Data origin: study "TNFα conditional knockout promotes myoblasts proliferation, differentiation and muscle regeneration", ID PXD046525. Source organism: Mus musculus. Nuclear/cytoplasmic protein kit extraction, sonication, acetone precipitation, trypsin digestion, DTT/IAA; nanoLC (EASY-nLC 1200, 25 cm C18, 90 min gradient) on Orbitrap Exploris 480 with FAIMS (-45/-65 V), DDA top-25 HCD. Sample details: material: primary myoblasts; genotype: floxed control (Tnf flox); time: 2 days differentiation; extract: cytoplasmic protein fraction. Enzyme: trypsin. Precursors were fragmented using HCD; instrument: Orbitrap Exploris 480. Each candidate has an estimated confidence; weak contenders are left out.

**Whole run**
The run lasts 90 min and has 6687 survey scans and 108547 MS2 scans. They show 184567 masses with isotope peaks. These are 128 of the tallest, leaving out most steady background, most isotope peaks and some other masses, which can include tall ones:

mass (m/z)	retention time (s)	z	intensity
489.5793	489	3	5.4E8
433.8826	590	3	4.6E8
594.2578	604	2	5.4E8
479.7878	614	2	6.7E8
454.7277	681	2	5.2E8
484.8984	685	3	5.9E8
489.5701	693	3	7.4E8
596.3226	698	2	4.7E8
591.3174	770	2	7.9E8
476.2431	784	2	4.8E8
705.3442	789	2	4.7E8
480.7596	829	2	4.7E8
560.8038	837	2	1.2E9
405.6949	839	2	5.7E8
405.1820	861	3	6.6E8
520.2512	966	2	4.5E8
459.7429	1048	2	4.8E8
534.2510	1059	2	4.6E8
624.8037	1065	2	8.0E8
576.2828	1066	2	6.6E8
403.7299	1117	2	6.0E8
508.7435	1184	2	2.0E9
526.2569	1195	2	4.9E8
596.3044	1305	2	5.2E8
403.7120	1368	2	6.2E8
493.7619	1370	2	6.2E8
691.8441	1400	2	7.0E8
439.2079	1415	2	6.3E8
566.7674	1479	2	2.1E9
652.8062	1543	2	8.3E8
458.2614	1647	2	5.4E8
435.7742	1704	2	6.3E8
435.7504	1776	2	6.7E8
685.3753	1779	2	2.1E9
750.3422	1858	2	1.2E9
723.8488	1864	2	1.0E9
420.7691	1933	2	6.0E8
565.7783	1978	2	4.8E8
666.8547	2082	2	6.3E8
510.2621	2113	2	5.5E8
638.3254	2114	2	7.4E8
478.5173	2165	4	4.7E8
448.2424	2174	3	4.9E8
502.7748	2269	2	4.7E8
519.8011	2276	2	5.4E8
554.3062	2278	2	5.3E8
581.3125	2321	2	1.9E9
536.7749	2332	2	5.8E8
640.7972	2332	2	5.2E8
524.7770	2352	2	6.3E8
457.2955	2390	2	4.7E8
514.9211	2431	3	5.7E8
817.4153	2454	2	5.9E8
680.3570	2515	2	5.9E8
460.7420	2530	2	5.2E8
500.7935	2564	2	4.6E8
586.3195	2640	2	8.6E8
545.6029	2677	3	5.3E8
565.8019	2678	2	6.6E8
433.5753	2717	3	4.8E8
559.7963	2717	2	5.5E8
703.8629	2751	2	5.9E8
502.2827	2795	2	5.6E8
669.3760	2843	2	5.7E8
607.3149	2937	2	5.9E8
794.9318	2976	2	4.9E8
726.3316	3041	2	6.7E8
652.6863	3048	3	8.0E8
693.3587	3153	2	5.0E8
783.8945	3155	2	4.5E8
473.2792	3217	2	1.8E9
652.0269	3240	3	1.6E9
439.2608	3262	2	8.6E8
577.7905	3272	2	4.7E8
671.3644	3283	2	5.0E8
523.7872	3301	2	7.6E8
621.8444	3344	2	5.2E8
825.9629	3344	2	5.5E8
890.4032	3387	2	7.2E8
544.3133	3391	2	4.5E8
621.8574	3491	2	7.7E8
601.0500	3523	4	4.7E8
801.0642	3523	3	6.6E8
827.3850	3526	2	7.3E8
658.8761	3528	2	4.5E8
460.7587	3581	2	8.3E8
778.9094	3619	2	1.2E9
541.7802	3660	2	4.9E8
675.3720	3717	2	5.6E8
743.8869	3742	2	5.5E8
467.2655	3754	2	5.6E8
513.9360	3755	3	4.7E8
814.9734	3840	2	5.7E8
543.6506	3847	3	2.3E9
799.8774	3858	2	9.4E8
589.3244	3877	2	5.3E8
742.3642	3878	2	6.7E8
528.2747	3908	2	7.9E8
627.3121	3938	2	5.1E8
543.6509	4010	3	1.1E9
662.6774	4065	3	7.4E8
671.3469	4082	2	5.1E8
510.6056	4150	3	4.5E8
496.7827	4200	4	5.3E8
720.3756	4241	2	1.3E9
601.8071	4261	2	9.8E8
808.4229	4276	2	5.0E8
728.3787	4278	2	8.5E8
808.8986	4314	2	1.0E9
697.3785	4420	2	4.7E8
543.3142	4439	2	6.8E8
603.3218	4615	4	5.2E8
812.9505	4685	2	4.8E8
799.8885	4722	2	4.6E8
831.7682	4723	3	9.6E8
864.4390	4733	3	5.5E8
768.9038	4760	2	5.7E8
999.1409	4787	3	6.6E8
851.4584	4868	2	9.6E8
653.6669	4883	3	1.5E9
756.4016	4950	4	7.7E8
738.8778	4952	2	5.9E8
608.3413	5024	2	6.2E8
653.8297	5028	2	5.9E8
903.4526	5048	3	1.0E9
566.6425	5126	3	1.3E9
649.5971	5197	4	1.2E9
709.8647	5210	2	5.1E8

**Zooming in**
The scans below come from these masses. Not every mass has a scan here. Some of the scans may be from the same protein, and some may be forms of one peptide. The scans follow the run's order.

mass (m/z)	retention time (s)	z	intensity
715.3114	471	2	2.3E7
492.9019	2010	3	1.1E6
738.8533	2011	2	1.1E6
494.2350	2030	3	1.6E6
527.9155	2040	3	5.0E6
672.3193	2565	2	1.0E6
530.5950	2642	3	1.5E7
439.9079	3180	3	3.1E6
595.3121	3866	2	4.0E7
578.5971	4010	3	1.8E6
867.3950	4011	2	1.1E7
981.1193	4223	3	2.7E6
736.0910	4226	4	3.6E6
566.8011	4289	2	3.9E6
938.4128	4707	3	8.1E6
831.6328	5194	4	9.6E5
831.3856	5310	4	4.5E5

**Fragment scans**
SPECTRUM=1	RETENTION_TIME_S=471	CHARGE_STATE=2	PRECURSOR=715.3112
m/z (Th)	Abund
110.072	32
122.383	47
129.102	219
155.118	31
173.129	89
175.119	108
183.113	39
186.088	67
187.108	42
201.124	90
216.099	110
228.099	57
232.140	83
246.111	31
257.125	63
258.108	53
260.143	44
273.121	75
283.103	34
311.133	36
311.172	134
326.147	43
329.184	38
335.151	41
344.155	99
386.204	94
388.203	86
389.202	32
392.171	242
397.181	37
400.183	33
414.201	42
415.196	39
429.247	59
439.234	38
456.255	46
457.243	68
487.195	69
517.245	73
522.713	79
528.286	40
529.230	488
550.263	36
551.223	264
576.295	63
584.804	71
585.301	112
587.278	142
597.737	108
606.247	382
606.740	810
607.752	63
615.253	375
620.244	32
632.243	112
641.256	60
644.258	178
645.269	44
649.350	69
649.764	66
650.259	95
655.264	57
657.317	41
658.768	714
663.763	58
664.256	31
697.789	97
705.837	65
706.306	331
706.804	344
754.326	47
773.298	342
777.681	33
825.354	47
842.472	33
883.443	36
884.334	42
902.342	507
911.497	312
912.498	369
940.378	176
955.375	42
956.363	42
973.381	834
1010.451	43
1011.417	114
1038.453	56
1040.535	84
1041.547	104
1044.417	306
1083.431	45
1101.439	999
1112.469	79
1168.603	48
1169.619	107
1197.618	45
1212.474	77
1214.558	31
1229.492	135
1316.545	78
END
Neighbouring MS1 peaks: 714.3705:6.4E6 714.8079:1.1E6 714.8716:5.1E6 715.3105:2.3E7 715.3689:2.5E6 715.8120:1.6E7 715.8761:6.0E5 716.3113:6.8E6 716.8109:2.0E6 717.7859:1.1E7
Assignment: LSQGAAEEDHGC[Carbamidomethyl]R
Est. probability: 0.99
Not ruled out: none in contention
From: C-type mannose receptor 2 (Mrc2, Q64449)
Explained peaks:
immonium H	110.07
a2	173.13
y1	175.12
b2-H2O	183.11
int. QG	186.09
b2	201.12
int. SQ	216.10
int. QGA	257.13
int. SQG	273.12
b3-H2O	311.17
b3	329.18
y2	335.15
int. SQGA	344.16
b4	386.20
y3	392.17
a5	429.25
b5-H2O	439.23
b5	457.24
y8 2+	487.20
y9 2+	522.71
y4	529.23
y10 2+	551.22
y11-H2O 2+	606.25
y11-NH3 2+	606.74
y11 2+	615.25
y5	644.26
y12-H2O 2+	649.76
y12-NH3 2+	650.26
b7	657.32
y12 2+	658.77
parent-H2O 2+	706.31
parent-NH3 2+	706.80
y6	773.30
y7-H2O	884.33
y7	902.34
y8-H2O	955.38
y8-NH3	956.36
y8	973.38
a10	1010.45
b10	1038.45
y9	1044.42
y10-H2O	1083.43
y10	1101.44
y11-NH3	1212.47
y11	1229.49
y12	1316.55
Further peaks fit a co-eluting peptide: MKQEPVKPEEGR (2+), giving y2 232.14, b2 260.14, b3 388.20, b4 517.25, y5 587.28, y8 911.50, y9 1040.54, y10 1168.60

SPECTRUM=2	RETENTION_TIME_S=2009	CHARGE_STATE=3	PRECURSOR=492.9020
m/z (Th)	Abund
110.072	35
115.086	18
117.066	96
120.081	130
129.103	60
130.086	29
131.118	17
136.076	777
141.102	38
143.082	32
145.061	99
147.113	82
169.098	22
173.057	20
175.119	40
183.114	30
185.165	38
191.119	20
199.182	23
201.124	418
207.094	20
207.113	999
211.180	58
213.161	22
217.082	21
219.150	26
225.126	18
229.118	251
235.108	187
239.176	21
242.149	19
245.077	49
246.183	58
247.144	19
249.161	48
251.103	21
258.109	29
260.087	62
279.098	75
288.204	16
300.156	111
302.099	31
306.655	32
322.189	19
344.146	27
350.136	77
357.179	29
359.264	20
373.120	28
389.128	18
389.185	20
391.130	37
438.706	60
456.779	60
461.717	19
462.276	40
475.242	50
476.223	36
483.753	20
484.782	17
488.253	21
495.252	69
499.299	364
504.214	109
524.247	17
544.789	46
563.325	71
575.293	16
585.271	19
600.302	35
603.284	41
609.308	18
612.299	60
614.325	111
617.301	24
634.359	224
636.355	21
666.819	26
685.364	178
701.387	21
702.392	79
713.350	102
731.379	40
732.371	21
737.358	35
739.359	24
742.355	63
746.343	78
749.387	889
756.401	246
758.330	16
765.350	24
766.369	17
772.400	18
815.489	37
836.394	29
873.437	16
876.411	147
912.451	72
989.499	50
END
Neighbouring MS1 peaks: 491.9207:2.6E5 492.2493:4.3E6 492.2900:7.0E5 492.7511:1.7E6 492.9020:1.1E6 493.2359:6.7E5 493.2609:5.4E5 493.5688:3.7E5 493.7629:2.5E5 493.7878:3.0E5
Assignment: SGDEVIYTHWNR
Est. probability: 0.99
Not ruled out: none in contention
From: C-type mannose receptor 2 (Mrc2, Q64449)
Explained peaks:
immonium H	110.07
a2	117.07
immonium Y	136.08
b2	145.06
y1	175.12
b3	260.09
int. GDE	302.10
y4 2+	306.66
int. DEV	344.15
y5 2+	357.18
b4	389.13
y6 2+	438.71
y3	475.24
y7 2+	495.25
y8 2+	544.79
y9-H2O 2+	600.30
y9 2+	609.31
y4	612.30
y10 2+	666.82
y5	713.35
b7-H2O	746.34
y6	876.41
y7	989.50

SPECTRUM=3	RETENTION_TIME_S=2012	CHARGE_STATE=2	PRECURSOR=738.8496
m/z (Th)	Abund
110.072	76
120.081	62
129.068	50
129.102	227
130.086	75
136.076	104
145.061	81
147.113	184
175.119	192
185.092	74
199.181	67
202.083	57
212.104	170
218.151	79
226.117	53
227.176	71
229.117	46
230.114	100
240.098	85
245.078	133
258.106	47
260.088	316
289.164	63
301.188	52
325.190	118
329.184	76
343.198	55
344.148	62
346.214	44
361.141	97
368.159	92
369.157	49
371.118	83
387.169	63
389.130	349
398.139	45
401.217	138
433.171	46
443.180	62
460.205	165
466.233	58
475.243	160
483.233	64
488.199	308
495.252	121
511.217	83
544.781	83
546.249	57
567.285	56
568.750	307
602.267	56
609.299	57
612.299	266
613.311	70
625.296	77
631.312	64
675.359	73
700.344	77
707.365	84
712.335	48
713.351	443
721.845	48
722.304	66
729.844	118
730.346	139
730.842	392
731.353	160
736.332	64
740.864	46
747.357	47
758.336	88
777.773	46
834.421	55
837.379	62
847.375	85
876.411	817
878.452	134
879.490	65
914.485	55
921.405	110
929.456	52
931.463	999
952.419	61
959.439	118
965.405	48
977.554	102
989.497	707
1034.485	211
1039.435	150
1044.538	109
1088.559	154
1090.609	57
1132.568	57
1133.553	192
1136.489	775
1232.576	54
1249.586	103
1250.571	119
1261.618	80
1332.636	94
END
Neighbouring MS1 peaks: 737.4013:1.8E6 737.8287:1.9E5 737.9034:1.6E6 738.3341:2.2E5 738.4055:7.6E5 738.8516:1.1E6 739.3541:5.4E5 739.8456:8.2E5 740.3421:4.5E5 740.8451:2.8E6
Same neutral mass as scan 2, in a different charge state and at about the same time. The peaks in common include that scan's y3, y4, y5, y6, y7, y7 2+, y8 2+ and y9 2+.
Assignment: SGDEVIYTHWNR
Est. probability: 0.99
Not ruled out: none in contention
From: C-type mannose receptor 2 (Mrc2, Q64449)
Explained peaks:
immonium H	110.07
immonium Y	136.08
b2	145.06
y1	175.12
b3	260.09
y2	289.16
int. DEV	344.15
b4-H2O	371.12
b4	389.13
a5	460.21
y3	475.24
b5	488.20
y7 2+	495.25
y8 2+	544.78
y9 2+	609.30
y4	612.30
y5	713.35
parent-H2O 2+	729.84
parent-H2O 2+ 13C	730.35
b8-H2O	847.38
y6	876.41
y7	989.50
y8	1088.56
y10	1332.64

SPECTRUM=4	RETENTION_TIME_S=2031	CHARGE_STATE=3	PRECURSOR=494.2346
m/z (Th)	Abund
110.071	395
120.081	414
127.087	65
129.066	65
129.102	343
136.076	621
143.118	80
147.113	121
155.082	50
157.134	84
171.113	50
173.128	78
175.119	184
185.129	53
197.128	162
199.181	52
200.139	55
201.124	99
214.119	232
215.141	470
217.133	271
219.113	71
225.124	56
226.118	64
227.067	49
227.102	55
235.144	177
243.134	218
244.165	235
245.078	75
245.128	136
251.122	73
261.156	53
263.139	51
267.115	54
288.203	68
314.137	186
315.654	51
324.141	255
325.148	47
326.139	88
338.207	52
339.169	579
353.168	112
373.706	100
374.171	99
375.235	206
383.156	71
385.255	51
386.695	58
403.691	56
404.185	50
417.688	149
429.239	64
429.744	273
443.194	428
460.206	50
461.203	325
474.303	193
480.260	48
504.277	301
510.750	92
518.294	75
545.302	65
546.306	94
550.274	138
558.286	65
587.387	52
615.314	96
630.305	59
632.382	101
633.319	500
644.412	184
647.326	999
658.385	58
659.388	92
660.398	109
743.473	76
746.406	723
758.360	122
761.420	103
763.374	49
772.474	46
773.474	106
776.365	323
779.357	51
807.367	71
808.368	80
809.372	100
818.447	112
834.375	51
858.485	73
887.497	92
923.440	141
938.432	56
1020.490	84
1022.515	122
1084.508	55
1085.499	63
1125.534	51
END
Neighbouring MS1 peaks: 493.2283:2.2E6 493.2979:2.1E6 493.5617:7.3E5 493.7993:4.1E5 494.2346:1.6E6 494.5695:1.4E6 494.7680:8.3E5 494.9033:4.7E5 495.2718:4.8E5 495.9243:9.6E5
Assignment: HWHPFEPNNFR
Est. probability: 0.99
Not ruled out: none in contention
From: C-type mannose receptor 2 (Mrc2, Q64449)
Explained peaks:
immonium H	110.07
immonium F	120.08
y1	175.12
y5-NH3 2+	315.65
b2	324.14
b5 2+	353.17
int. PFE	374.17
b6 2+	417.69
b3-H2O	443.19
b3	461.20
y8 2+	510.75
y4	550.27
y5-NH3	630.31
y5	647.33
y6-H2O	758.36
y6	776.37
b6	834.38
y7	923.44
y8	1020.49

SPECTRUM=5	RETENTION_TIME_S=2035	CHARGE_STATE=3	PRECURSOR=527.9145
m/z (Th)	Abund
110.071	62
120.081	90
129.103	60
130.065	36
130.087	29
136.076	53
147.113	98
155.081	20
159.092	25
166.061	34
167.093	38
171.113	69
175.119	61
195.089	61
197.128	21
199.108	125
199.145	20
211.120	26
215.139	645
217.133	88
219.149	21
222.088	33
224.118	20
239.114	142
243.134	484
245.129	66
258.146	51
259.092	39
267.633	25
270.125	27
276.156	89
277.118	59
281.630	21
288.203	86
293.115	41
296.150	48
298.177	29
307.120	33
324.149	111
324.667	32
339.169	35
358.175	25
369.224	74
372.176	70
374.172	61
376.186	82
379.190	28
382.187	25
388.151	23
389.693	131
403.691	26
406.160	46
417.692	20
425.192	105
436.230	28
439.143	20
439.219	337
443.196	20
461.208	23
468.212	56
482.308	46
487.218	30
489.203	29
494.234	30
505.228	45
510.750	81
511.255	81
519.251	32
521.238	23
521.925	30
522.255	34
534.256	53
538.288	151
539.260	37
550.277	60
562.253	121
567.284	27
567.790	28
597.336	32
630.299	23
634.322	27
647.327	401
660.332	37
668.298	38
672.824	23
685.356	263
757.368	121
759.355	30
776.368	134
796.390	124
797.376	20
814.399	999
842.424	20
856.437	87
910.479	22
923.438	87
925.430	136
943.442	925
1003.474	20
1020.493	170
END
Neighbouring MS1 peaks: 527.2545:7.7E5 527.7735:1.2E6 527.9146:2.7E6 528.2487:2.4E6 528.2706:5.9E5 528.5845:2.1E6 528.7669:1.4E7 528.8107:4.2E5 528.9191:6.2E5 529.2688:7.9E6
Relative to scan 4, the neutral mass is about 101.04 Da heavier. Recurring here: that scan's y1, y4, y5, y6, y7, y8 and y8 2+. Moved by the same mass, divided by the ion's charge: scan 4's b3 to 562.25 (b4 here), b5 2+ to 403.69 (b6 2+ here), b6 2+ to 468.21 (b7 2+ here).
Assignment: THWHPFEPNNFR
Est. probability: 0.90
Not ruled out: none in contention
From: C-type mannose receptor 2 (Mrc2, Q64449)
Explained peaks:
immonium H	110.07
immonium F	120.08
immonium W	159.09
y1	175.12
a2	211.12
b2	239.11
b4 2+	281.63
b6 2+	403.69
b3	425.19
y3	436.23
b7 2+	468.21
y11 3+	494.23
y8 2+	510.75
y8 2+ 13C	511.26
a4	534.26
y4	550.28
b4	562.25
y5-NH3	630.30
y5	647.33
y6	776.37
y7	923.44
y8-NH3	1003.47
y8	1020.49

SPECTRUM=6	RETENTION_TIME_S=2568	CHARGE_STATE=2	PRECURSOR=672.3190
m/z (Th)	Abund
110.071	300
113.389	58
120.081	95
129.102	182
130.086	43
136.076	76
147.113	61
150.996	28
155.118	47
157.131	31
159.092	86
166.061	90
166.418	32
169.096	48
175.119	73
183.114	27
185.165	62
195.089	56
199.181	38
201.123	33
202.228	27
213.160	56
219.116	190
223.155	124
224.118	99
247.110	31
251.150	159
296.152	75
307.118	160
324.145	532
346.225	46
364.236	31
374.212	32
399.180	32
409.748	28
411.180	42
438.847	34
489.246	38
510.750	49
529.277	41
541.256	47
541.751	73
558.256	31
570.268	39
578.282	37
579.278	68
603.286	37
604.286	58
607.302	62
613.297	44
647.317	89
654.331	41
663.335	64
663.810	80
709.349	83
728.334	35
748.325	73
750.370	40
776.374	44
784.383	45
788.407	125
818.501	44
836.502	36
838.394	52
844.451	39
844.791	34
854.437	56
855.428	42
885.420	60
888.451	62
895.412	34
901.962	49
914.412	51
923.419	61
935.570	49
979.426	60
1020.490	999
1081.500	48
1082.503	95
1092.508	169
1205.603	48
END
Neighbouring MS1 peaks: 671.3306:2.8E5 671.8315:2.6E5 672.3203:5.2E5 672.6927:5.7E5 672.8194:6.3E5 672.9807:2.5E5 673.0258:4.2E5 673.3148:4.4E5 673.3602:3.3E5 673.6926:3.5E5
Relative to scan 4, the neutral mass is about 137.06 Da lighter. Shared peaks include scan 4's y1, y6, y8 and y8 2+. Shifted by that mass: that scan's b3 to 324.15 (b2 here).
Assignment: WHPFEPNNFR
Est. probability: 0.99
Not ruled out: none in contention
From: C-type mannose receptor 2 (Mrc2, Q64449)
Explained peaks:
immonium H	110.07
immonium F	120.08
immonium W	159.09
y1	175.12
a2	296.15
b2	324.15
y8 2+	510.75
y9-H2O 2+	570.27
y9 2+	579.28
parent-NH3 2+	663.81
y6	776.37
y8	1020.49

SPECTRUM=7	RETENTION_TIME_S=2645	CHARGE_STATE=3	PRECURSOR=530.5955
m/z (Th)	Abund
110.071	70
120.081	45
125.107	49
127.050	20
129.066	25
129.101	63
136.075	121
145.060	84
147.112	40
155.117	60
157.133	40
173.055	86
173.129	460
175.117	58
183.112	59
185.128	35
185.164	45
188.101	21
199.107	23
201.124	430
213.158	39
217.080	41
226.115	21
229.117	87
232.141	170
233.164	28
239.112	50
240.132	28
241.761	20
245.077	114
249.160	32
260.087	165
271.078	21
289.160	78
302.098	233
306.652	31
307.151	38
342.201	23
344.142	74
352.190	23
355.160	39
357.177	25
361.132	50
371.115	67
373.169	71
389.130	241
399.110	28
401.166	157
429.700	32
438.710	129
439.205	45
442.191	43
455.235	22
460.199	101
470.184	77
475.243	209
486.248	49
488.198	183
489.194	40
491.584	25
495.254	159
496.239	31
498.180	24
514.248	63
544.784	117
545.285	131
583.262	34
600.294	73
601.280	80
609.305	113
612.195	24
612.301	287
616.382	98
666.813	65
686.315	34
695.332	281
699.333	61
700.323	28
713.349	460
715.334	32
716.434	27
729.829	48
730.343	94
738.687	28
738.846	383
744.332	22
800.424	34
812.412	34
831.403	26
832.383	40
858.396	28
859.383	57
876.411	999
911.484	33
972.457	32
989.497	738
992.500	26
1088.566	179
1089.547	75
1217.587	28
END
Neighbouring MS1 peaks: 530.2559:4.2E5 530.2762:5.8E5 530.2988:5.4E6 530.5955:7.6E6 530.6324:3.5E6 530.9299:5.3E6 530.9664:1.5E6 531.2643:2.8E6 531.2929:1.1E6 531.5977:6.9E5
Relative to scan 3, the neutral mass is about 113.08 Da heavier. Shared peaks include that scan's y4, y5, y6, y7, y7 2+, y8, y8 2+ and y9 2+. Moved by the same mass: that scan's b3 to 373.17 (b4 here), b5 to 601.28 (b6 here).
Assignment: LSGDEVIYTHWNR
Est. probability: 0.99
Not ruled out: none in contention
From: C-type mannose receptor 2 (Mrc2, Q64449)
Explained peaks:
immonium H	110.07
int. SG-H2O	127.05
immonium Y	136.08
int. SG	145.06
int. GD	173.06
a2	173.13
y1	175.12
b2-H2O	183.11
int. VI-CO	185.16
b2	201.12
int. VI	213.16
int. DE-CO	217.08
int. EV	229.12
int. TH	239.11
b3-H2O	240.13
int. DE	245.08
int. SGD	260.09
y2	289.16
int. GDE	302.10
y4 2+	306.65
int. EVI	342.20
int. DEV	344.14
b4-H2O	355.16
y5 2+	357.18
b4	373.17
int. SGDE	389.13
int. GDEV	401.17
y6-H2O 2+	429.70
y6 2+	438.71
y3	475.24
y7-H2O 2+	486.25
y7 2+	495.25
y8 2+	544.78
y8 2+ 13C	545.29
b6-H2O	583.26
y9-H2O 2+	600.29
b6	601.28
y9 2+	609.31
y4	612.30
y10 2+	666.81
y11-H2O 2+	686.32
y11 2+	695.33
b12-H2O 2+	699.33
y5	713.35
y12-H2O 2+	729.83
y12-NH3 2+	730.34
y12 2+	738.85
y6-H2O	858.40
y6-NH3	859.38
y6	876.41
y7-NH3	972.46
y7	989.50
y8	1088.57
y9	1217.59

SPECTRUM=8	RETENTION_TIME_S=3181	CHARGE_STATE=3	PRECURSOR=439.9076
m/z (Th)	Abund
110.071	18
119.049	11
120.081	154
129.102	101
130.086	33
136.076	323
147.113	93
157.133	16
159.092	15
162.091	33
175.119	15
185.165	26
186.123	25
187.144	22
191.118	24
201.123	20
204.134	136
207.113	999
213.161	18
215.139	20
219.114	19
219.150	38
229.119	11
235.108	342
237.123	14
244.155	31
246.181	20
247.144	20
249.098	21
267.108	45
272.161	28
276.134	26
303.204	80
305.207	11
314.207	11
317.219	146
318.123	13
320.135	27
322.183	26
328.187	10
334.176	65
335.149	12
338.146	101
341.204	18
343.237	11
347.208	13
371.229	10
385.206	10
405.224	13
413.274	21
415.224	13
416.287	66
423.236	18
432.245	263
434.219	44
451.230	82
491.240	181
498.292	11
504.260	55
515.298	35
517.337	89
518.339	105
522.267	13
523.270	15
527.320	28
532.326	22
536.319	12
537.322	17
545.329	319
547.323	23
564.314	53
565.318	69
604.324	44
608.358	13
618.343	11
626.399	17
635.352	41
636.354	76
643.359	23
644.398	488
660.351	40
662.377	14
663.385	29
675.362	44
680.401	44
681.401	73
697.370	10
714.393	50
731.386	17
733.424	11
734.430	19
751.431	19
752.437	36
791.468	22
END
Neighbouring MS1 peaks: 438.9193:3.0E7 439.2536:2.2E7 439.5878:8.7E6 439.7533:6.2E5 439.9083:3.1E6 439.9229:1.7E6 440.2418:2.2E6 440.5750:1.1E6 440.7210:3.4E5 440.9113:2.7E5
Assignment: KSWIQALGVC[Carbamidomethyl]R
Est. probability: 0.90
Not ruled out: none in contention
From: C-type mannose receptor 2 (Mrc2, Q64449)
Explained peaks:
immonium W	159.09
y1	175.12
y2-NH3	318.12
b5 2+	322.18
y2	335.15
y3	434.22
y4	491.24
b4	515.30
y5	604.32
b5	643.36
y6	675.36
b6-NH3	697.37
b6	714.39
Further peaks fit a co-eluting peptide: EHALLAYTLGVK (3+), giving y1 147.11, y2 246.18, b2 267.11, y3 303.20, b3 338.15, y4 416.29, b4 451.23, y5 517.34, b5 564.31, b6 635.35, y6 680.40, y7 751.43

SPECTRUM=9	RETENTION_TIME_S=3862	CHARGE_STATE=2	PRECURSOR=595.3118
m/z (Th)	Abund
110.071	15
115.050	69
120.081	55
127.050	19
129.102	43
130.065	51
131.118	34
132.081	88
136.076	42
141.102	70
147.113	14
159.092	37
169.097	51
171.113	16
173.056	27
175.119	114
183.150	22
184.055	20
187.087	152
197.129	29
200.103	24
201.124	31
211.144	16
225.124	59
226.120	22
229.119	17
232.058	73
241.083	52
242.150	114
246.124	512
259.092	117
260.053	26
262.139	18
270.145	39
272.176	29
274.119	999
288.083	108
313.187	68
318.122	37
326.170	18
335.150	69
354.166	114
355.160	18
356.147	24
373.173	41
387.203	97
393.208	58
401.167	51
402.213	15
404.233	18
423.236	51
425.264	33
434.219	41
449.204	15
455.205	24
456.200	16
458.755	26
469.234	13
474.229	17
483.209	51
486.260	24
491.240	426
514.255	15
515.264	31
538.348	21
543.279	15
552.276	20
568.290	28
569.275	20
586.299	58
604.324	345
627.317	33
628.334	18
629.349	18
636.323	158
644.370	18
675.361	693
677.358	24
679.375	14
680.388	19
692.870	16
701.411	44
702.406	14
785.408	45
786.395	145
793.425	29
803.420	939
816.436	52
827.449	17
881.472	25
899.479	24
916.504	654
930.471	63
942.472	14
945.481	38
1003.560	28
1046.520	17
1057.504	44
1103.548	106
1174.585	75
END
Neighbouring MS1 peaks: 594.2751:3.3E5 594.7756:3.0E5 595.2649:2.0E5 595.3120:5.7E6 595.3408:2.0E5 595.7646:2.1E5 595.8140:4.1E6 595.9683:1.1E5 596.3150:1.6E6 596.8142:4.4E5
Relative to scan 8, this peptide measures about 128.09 Da lighter. Shared peaks include that scan's y1, y2, y3, y4, y5 and y6. Moved by the same mass: scan 8's b4 to 387.20 (b3 here), b5 to 515.26 (b4 here), b6 to 586.30 (b5 here).
Assignment: SWIQALGVC[Carbamidomethyl]R
Est. probability: 0.99
Not ruled out: none in contention
From: C-type mannose receptor 2 (Mrc2, Q64449)
Explained peaks:
immonium W	159.09
int. LG	171.11
y1	175.12
int. QA	200.10
int. IQ	242.15
a2	246.12
b2	274.12
int. IQA	313.19
y2-NH3	318.12
y2	335.15
b3	387.20
y7 2+	402.21
y3	434.22
y8 2+	458.76
y4	491.24
b4	515.26
y9-NH3 2+	543.28
b5-H2O	568.29
b5-NH3	569.28
b5	586.30
y5	604.32
y6	675.36
y7-NH3	786.40
y7	803.42
y8-NH3	899.48
y8	916.50
Further peaks fit a co-eluting peptide: GDDLLPAGTEDYIHIR (3+), giving b2 173.06, b3 288.08, b4 401.17, y3 425.26, b5 514.26, y4 538.35, y5 701.41, y6 816.44, y7 945.48, y8 1046.52, y9 1103.55, y10 1174.59

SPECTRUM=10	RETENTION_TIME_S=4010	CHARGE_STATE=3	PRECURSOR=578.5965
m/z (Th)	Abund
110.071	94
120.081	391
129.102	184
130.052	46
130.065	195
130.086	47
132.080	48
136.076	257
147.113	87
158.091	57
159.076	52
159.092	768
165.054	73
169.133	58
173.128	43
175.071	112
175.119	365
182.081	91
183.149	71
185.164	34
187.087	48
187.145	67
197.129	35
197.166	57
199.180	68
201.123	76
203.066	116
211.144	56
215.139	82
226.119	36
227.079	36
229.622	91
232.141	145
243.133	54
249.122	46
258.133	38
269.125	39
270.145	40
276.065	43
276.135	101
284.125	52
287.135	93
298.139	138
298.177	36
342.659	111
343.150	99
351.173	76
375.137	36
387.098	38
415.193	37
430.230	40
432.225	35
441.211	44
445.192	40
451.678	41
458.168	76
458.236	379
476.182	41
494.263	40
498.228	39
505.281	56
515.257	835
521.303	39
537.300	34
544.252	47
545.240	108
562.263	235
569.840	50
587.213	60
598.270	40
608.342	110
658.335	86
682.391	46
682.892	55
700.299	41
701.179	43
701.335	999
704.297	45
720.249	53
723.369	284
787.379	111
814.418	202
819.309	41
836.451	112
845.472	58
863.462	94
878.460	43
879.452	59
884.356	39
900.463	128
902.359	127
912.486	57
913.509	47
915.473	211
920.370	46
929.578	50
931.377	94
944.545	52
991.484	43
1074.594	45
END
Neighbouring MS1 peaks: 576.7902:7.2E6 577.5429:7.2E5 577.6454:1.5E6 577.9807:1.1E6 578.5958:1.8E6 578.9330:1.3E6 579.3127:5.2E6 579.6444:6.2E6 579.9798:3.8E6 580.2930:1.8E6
Assignment: DSLEDC[Carbamidomethyl]VTIWGPEGR
Est. probability: 0.99
Not ruled out: none in contention
From: C-type mannose receptor 2 (Mrc2, Q64449)
Explained peaks:
y1-NH3	158.09
immonium W	159.09
int. SL-CO	173.13
a2	175.07
y1	175.12
int. TI-CO	187.15
int. TI-H2O	197.13
int. SL	201.12
b2	203.07
int. TI	215.14
y4 2+	229.62
y2	232.14
int. LE	243.13
y5 2+	258.13
int. DC[Carbamidomethyl]	276.07
int. GPE	284.13
b3-H2O	298.14
y6-NH3 2+	342.66
y6 2+	351.17
y4-NH3	441.21
b4	445.19
y4	458.24
int. DC[Carbamidomethyl]VT	476.18
y5-NH3	498.23
y5	515.26
y6	701.34
b6	720.25
y7	814.42
b7	819.31
b8-H2O	902.36
y8	915.47
b8	920.37

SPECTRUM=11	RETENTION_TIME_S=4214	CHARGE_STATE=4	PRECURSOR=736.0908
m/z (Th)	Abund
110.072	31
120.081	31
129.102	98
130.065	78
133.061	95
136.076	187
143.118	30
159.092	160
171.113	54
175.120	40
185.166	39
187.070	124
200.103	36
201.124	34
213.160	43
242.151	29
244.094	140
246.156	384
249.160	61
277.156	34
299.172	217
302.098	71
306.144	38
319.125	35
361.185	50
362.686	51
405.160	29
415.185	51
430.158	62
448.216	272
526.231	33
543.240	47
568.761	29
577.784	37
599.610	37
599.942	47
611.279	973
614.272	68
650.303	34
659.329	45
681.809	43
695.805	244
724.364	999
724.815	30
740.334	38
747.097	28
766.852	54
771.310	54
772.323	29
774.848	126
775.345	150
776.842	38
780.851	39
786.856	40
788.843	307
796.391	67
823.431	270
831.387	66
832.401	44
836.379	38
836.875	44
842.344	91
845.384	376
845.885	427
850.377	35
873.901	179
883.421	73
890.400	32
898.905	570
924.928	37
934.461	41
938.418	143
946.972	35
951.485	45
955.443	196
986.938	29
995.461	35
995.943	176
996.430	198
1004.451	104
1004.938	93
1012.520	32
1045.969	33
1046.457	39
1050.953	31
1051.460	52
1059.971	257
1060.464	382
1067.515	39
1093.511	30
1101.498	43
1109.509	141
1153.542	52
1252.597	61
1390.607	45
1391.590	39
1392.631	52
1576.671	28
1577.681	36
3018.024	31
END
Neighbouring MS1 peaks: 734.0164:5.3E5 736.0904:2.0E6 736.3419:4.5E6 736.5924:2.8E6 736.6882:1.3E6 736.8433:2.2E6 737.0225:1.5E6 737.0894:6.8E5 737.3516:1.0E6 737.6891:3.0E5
Assignment: KGWTWHSPSC[Carbamidomethyl]YWLGEDQVIYSDAR
Est. probability: 0.99
Not ruled out: none in contention
From: C-type mannose receptor 2 (Mrc2, Q64449)
Explained peaks:
immonium H	110.07
immonium Y	136.08
int. LG-CO	143.12
immonium W	159.09
int. LG	171.11
y1	175.12
int. VI-CO	185.17
int. GE	187.07
int. VI	213.16
int. DQ	244.09
y2	246.16
int. IY-CO	249.16
int. IY	277.16
int. GED	302.10
y5 2+	306.14
y3	361.19
y6 2+	362.69
int. LGED	415.19
int. GEDQ	430.16
y4	448.22
b12 3+	526.23
y5	611.28
b10 2+	614.27
b5	659.33
b11 2+	695.81
y6	724.36
b12 2+	788.84
b6	796.39
y7	823.43
b13-H2O 2+	836.38
b13-NH3 2+	836.88
b13 2+	845.38
b13 2+ 13C	845.89
b14 2+	873.90
b7	883.42
y8-NH3	934.46
b15 2+	938.42
y8	951.49
b16-H2O 2+	986.94
b16 2+	995.94
b17-H2O 2+	1050.95
b17-NH3 2+	1051.46
b17 2+	1059.97
b17 2+ 13C	1060.46
b9	1067.52
b18 2+	1109.51
y11	1252.60
b11	1390.61
b12	1576.67
b12 13C	1577.68

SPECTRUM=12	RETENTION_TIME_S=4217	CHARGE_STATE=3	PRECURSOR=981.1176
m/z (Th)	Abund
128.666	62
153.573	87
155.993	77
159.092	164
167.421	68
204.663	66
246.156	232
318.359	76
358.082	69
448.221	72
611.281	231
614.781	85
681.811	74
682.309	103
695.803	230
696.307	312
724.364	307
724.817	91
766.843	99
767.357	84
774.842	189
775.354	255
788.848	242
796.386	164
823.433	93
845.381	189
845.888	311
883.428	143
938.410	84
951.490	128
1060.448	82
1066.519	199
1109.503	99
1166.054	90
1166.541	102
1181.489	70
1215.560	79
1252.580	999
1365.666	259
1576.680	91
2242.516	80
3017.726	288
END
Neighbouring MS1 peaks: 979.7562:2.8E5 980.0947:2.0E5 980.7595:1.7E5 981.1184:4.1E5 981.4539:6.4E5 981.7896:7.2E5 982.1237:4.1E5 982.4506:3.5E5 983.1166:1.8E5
Same neutral mass as scan 11, in a different charge state and at about the same time. Recurring here: scan 11's b18 2+, y2, y4, y5, y6, y7, y8 and y11.
Assignment: KGWTWHSPSC[Carbamidomethyl]YWLGEDQVIYSDAR
Est. probability: 0.99
Not ruled out: none in contention
From: C-type mannose receptor 2 (Mrc2, Q64449)
Explained peaks:
immonium W	159.09
y2	246.16
y4	448.22
y5	611.28
b11 2+	695.80
b11 2+ 13C	696.31
y6	724.36
b12 2+	788.85
b6	796.39
y7	823.43
b13 2+	845.38
b13 2+ 13C	845.89
b7	883.43
b15 2+	938.41
y8	951.49
y9	1066.52
b18 2+	1109.50
b19 2+	1166.05
y11	1252.58
y12	1365.67
b12	1576.68

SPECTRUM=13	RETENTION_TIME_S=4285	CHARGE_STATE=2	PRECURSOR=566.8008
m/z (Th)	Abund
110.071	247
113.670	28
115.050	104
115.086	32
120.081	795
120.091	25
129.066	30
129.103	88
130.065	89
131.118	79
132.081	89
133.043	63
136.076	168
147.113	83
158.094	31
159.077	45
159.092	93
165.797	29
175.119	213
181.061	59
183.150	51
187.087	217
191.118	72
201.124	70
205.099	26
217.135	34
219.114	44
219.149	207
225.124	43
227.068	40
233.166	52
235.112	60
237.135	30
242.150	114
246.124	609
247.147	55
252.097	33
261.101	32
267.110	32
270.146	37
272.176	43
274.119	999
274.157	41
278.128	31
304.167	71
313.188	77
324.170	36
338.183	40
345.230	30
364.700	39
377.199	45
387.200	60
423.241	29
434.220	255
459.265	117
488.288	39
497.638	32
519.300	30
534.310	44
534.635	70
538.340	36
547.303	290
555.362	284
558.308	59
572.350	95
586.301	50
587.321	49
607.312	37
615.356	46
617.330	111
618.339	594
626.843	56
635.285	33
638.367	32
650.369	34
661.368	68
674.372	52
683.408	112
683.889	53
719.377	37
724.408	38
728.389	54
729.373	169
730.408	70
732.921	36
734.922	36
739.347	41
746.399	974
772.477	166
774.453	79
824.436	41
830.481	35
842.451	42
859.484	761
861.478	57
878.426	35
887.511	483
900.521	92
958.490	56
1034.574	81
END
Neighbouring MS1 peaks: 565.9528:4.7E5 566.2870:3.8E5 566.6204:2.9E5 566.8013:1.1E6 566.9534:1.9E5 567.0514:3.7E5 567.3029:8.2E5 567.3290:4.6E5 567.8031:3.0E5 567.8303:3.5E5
Relative to scan 9, the neutral mass is about 57.02 Da lighter. Recurring here: scan 9's b2, b3, b5 and y1. Shifted by that mass: that scan's y2 to 278.13, y3 to 377.20, y4 to 434.22, y5 to 547.30, y6 to 618.34.
Assignment: SWIQALGVCR
Est. probability: 0.99
Not ruled out: none in contention
From: C-type mannose receptor 2 (Mrc2, Q64449)
Explained peaks:
y1-NH3	158.09
immonium W	159.09
y1	175.12
int. IQ	242.15
a2	246.12
y2-NH3	261.10
b2	274.12
y5 2+	274.16
y2	278.13
int. IQA	313.19
y3	377.20
b3	387.20
y4	434.22
y5	547.30
a5	558.31
b5	586.30
y6	618.34
y7-NH3	729.37
y7	746.40
y8-NH3	842.45
y8	859.48
b9	958.49

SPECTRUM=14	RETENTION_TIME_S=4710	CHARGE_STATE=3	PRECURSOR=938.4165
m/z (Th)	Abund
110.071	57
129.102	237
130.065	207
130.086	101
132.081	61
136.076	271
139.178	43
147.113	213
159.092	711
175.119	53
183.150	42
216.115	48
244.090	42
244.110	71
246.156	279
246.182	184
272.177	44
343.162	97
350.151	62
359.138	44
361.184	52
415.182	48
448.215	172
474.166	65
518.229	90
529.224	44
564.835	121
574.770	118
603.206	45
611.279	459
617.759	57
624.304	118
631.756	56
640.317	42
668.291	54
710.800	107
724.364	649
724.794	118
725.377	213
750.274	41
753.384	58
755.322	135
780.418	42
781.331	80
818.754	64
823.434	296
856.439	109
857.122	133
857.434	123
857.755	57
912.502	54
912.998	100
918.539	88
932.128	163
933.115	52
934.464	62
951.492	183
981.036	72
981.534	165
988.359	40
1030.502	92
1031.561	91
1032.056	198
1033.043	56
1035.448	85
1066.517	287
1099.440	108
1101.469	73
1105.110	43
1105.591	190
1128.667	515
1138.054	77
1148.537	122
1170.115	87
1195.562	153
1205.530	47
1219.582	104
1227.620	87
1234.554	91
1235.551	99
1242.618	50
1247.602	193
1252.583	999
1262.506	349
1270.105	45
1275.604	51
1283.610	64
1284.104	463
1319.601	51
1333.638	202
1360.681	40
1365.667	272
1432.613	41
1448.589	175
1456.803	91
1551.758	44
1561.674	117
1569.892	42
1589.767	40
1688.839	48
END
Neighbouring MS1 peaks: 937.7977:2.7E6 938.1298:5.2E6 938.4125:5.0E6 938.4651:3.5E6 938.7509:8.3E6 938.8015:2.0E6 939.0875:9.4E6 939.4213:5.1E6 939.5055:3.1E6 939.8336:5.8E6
Compared with scan 12, the neutral mass is about 128.10 Da lighter. Shared peaks include that scan's y4, y5, y6, y7, y8, y9, y11 and y12. Moved by the same mass, divided by the ion's charge: scan 12's b6 to 668.29 (b5 here), b7 to 755.32 (b6 here), b11 2+ to 631.76 (b10 2+ here), b12 to 1448.59 (b11 here), b12 2+ to 724.79 (b11 2+ here).
Assignment: GWTWHSPSC[Carbamidomethyl]YWLGEDQVIYSDAR
Est. probability: 0.99
Not ruled out: none in contention
From: C-type mannose receptor 2 (Mrc2, Q64449)
Explained peaks:
immonium H	110.07
immonium Y	136.08
immonium W	159.09
y1	175.12
a2	216.12
b2	244.11
y2	246.16
int. DQV	343.16
int. YW	350.15
y3	361.18
int. LGED	415.18
y4	448.22
y5	611.28
b10 2+	631.76
b5	668.29
y6	724.36
b11 2+	724.79
b6	755.32
b12 2+	781.33
y7	823.43
y8-NH3	934.46
y8	951.49
y9	1066.52
b9	1099.44
y10	1195.56
y11-NH3	1235.55
y11	1252.58
b10	1262.51
y12	1365.67
b11	1448.59
y13	1551.76
b12	1561.67

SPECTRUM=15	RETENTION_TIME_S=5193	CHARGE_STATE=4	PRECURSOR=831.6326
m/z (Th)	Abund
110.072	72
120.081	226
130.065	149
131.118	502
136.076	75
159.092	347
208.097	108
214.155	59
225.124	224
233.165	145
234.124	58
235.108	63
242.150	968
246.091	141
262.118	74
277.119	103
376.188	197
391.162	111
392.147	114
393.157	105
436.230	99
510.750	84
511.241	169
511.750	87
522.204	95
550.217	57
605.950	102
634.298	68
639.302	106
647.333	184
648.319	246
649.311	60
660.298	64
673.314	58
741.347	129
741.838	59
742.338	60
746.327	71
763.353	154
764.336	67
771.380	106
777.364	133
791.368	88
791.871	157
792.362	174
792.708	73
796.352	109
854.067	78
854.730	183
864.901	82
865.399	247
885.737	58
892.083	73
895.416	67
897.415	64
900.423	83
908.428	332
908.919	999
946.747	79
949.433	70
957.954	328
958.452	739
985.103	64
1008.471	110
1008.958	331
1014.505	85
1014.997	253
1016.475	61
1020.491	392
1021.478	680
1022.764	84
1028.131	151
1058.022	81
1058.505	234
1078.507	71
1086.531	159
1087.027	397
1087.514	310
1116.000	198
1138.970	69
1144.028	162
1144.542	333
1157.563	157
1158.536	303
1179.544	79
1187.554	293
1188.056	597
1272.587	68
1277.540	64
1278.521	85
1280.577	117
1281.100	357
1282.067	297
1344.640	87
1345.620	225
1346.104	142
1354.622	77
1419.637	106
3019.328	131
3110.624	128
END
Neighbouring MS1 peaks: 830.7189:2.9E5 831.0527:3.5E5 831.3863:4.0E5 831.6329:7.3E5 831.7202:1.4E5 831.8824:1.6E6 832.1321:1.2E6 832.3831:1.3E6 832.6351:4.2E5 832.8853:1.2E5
Assignment: LQMNFEWSDGSLVSFTHWHPFEPN[Deamidated]NFR
Est. probability: 0.90
Not ruled out: none in contention
From: C-type mannose receptor 2 (Mrc2, Q64449)
Explained peaks:
immonium H	110.07
immonium F	120.08
immonium W	159.09
a2	214.16
b2-NH3	225.12
int. NF-CO	234.12
int. SF	235.11
b2	242.15
int. MN	246.09
int. NF	262.12
int. FE	277.12
int. NFE	391.16
y3	436.23
y8 2+	511.24
int. MNFE	522.20
b5	634.30
y15 3+	639.30
y5	648.32
y11 2+	741.35
b6-NH3	746.33
b6	763.35
y6	777.36
y12 2+	791.87
y20 3+	792.36
y13 2+	865.40
y22 3+	897.42
y14-NH3 2+	900.42
y14 2+	908.92
b7	949.43
y15 2+	958.45
y16 2+	1015.00
y8	1021.48
y25 3+	1028.13
y17 2+	1058.51
y18-NH3 2+	1078.51
y18 2+	1087.03
y19 2+	1144.54
y9	1158.54
y20-NH3 2+	1179.54
y20 2+	1188.06
y21-NH3 2+	1272.59
b11-H2O	1277.54
b11-NH3	1278.52
y21 2+	1281.10
y10	1344.64
y22 2+	1345.62

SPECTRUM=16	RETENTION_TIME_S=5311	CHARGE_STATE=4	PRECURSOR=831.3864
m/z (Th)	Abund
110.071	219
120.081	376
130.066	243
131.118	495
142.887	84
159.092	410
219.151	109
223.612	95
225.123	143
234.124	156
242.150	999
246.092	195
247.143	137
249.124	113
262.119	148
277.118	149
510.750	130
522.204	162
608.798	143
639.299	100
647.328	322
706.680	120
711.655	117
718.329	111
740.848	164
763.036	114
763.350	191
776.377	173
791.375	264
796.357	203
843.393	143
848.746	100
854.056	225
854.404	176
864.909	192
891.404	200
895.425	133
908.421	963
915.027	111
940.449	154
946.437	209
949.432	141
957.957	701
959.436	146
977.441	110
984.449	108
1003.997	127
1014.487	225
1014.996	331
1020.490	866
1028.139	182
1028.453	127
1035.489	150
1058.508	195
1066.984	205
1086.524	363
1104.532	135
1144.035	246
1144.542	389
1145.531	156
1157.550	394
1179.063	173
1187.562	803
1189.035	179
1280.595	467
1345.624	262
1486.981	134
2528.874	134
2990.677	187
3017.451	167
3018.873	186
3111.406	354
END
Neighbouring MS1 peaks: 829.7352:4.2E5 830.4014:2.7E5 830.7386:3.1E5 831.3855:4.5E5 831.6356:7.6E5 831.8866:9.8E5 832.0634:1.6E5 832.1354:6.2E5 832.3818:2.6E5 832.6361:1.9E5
Relative to scan 15, this peptide measures about 0.98 Da lighter. Shared peaks include that scan's b2, b6 and b7. Moved by the same mass, divided by the ion's charge: that scan's y5 to 647.33, y6 to 776.38, y8 to 1020.49, y8 2+ to 510.75, y9 to 1157.55.
Assignment: LQMNFEWSDGSLVSFTHWHPFEPNNFR
Est. probability: 0.99
Not ruled out: none in contention
From: C-type mannose receptor 2 (Mrc2, Q64449)
Explained peaks:
immonium H	110.07
immonium F	120.08
immonium W	159.09
b2-NH3	225.12
int. NF-CO	234.12
b2	242.15
int. MN	246.09
int. FT	249.12
int. NF	262.12
int. FE	277.12
y8 2+	510.75
int. MNFE	522.20
y5	647.33
y11 2+	740.85
y19 3+	763.04
b6	763.35
y6	776.38
y12 2+	791.38
y21 3+	854.06
y13 2+	864.91
y14 2+	908.42
b7	949.43
y15 2+	957.96
y16 2+	1014.49
y16 2+ 13C	1015.00
y8	1020.49
y18 2+	1086.52
y19 2+	1144.04
y19 2+ 13C	1144.54
y9	1157.55
y20 2+	1187.56
y21 2+	1280.60

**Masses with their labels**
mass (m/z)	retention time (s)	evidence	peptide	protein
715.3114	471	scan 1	LSQGAAEEDHGC[Carbamidomethyl]R	Mrc2
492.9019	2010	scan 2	SGDEVIYTHWNR	Mrc2
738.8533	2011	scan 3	SGDEVIYTHWNR	Mrc2
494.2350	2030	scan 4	HWHPFEPNNFR	Mrc2
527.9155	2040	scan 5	THWHPFEPNNFR	Mrc2
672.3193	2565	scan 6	WHPFEPNNFR	Mrc2
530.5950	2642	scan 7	LSGDEVIYTHWNR	Mrc2
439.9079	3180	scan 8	KSWIQALGVC[Carbamidomethyl]R	Mrc2
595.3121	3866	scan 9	SWIQALGVC[Carbamidomethyl]R	Mrc2
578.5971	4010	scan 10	DSLEDC[Carbamidomethyl]VTIWGPEGR	Mrc2
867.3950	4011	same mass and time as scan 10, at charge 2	DSLEDC[Carbamidomethyl]VTIWGPEGR	Mrc2
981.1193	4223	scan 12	KGWTWHSPSC[Carbamidomethyl]YWLGEDQVIYSDAR	Mrc2
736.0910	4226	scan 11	KGWTWHSPSC[Carbamidomethyl]YWLGEDQVIYSDAR	Mrc2
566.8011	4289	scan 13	SWIQALGVCR	Mrc2
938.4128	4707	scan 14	GWTWHSPSC[Carbamidomethyl]YWLGEDQVIYSDAR	Mrc2
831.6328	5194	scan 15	LQMNFEWSDGSLVSFTHWHPFEPN[Deamidated]NFR	Mrc2
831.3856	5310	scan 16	LQMNFEWSDGSLVSFTHWHPFEPNNFR	Mrc2

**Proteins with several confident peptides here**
- Scans 1, 2, 3, 4, 5, 6, 7, 8, 9, 10, 11, 12, 13, 14, 15 and 16: 12 peptides of C-type mannose receptor 2 (Mrc2, Q64449). These scans cover residues 448-489, 509-545, 595-607 and 694-704 of its 1479 residues.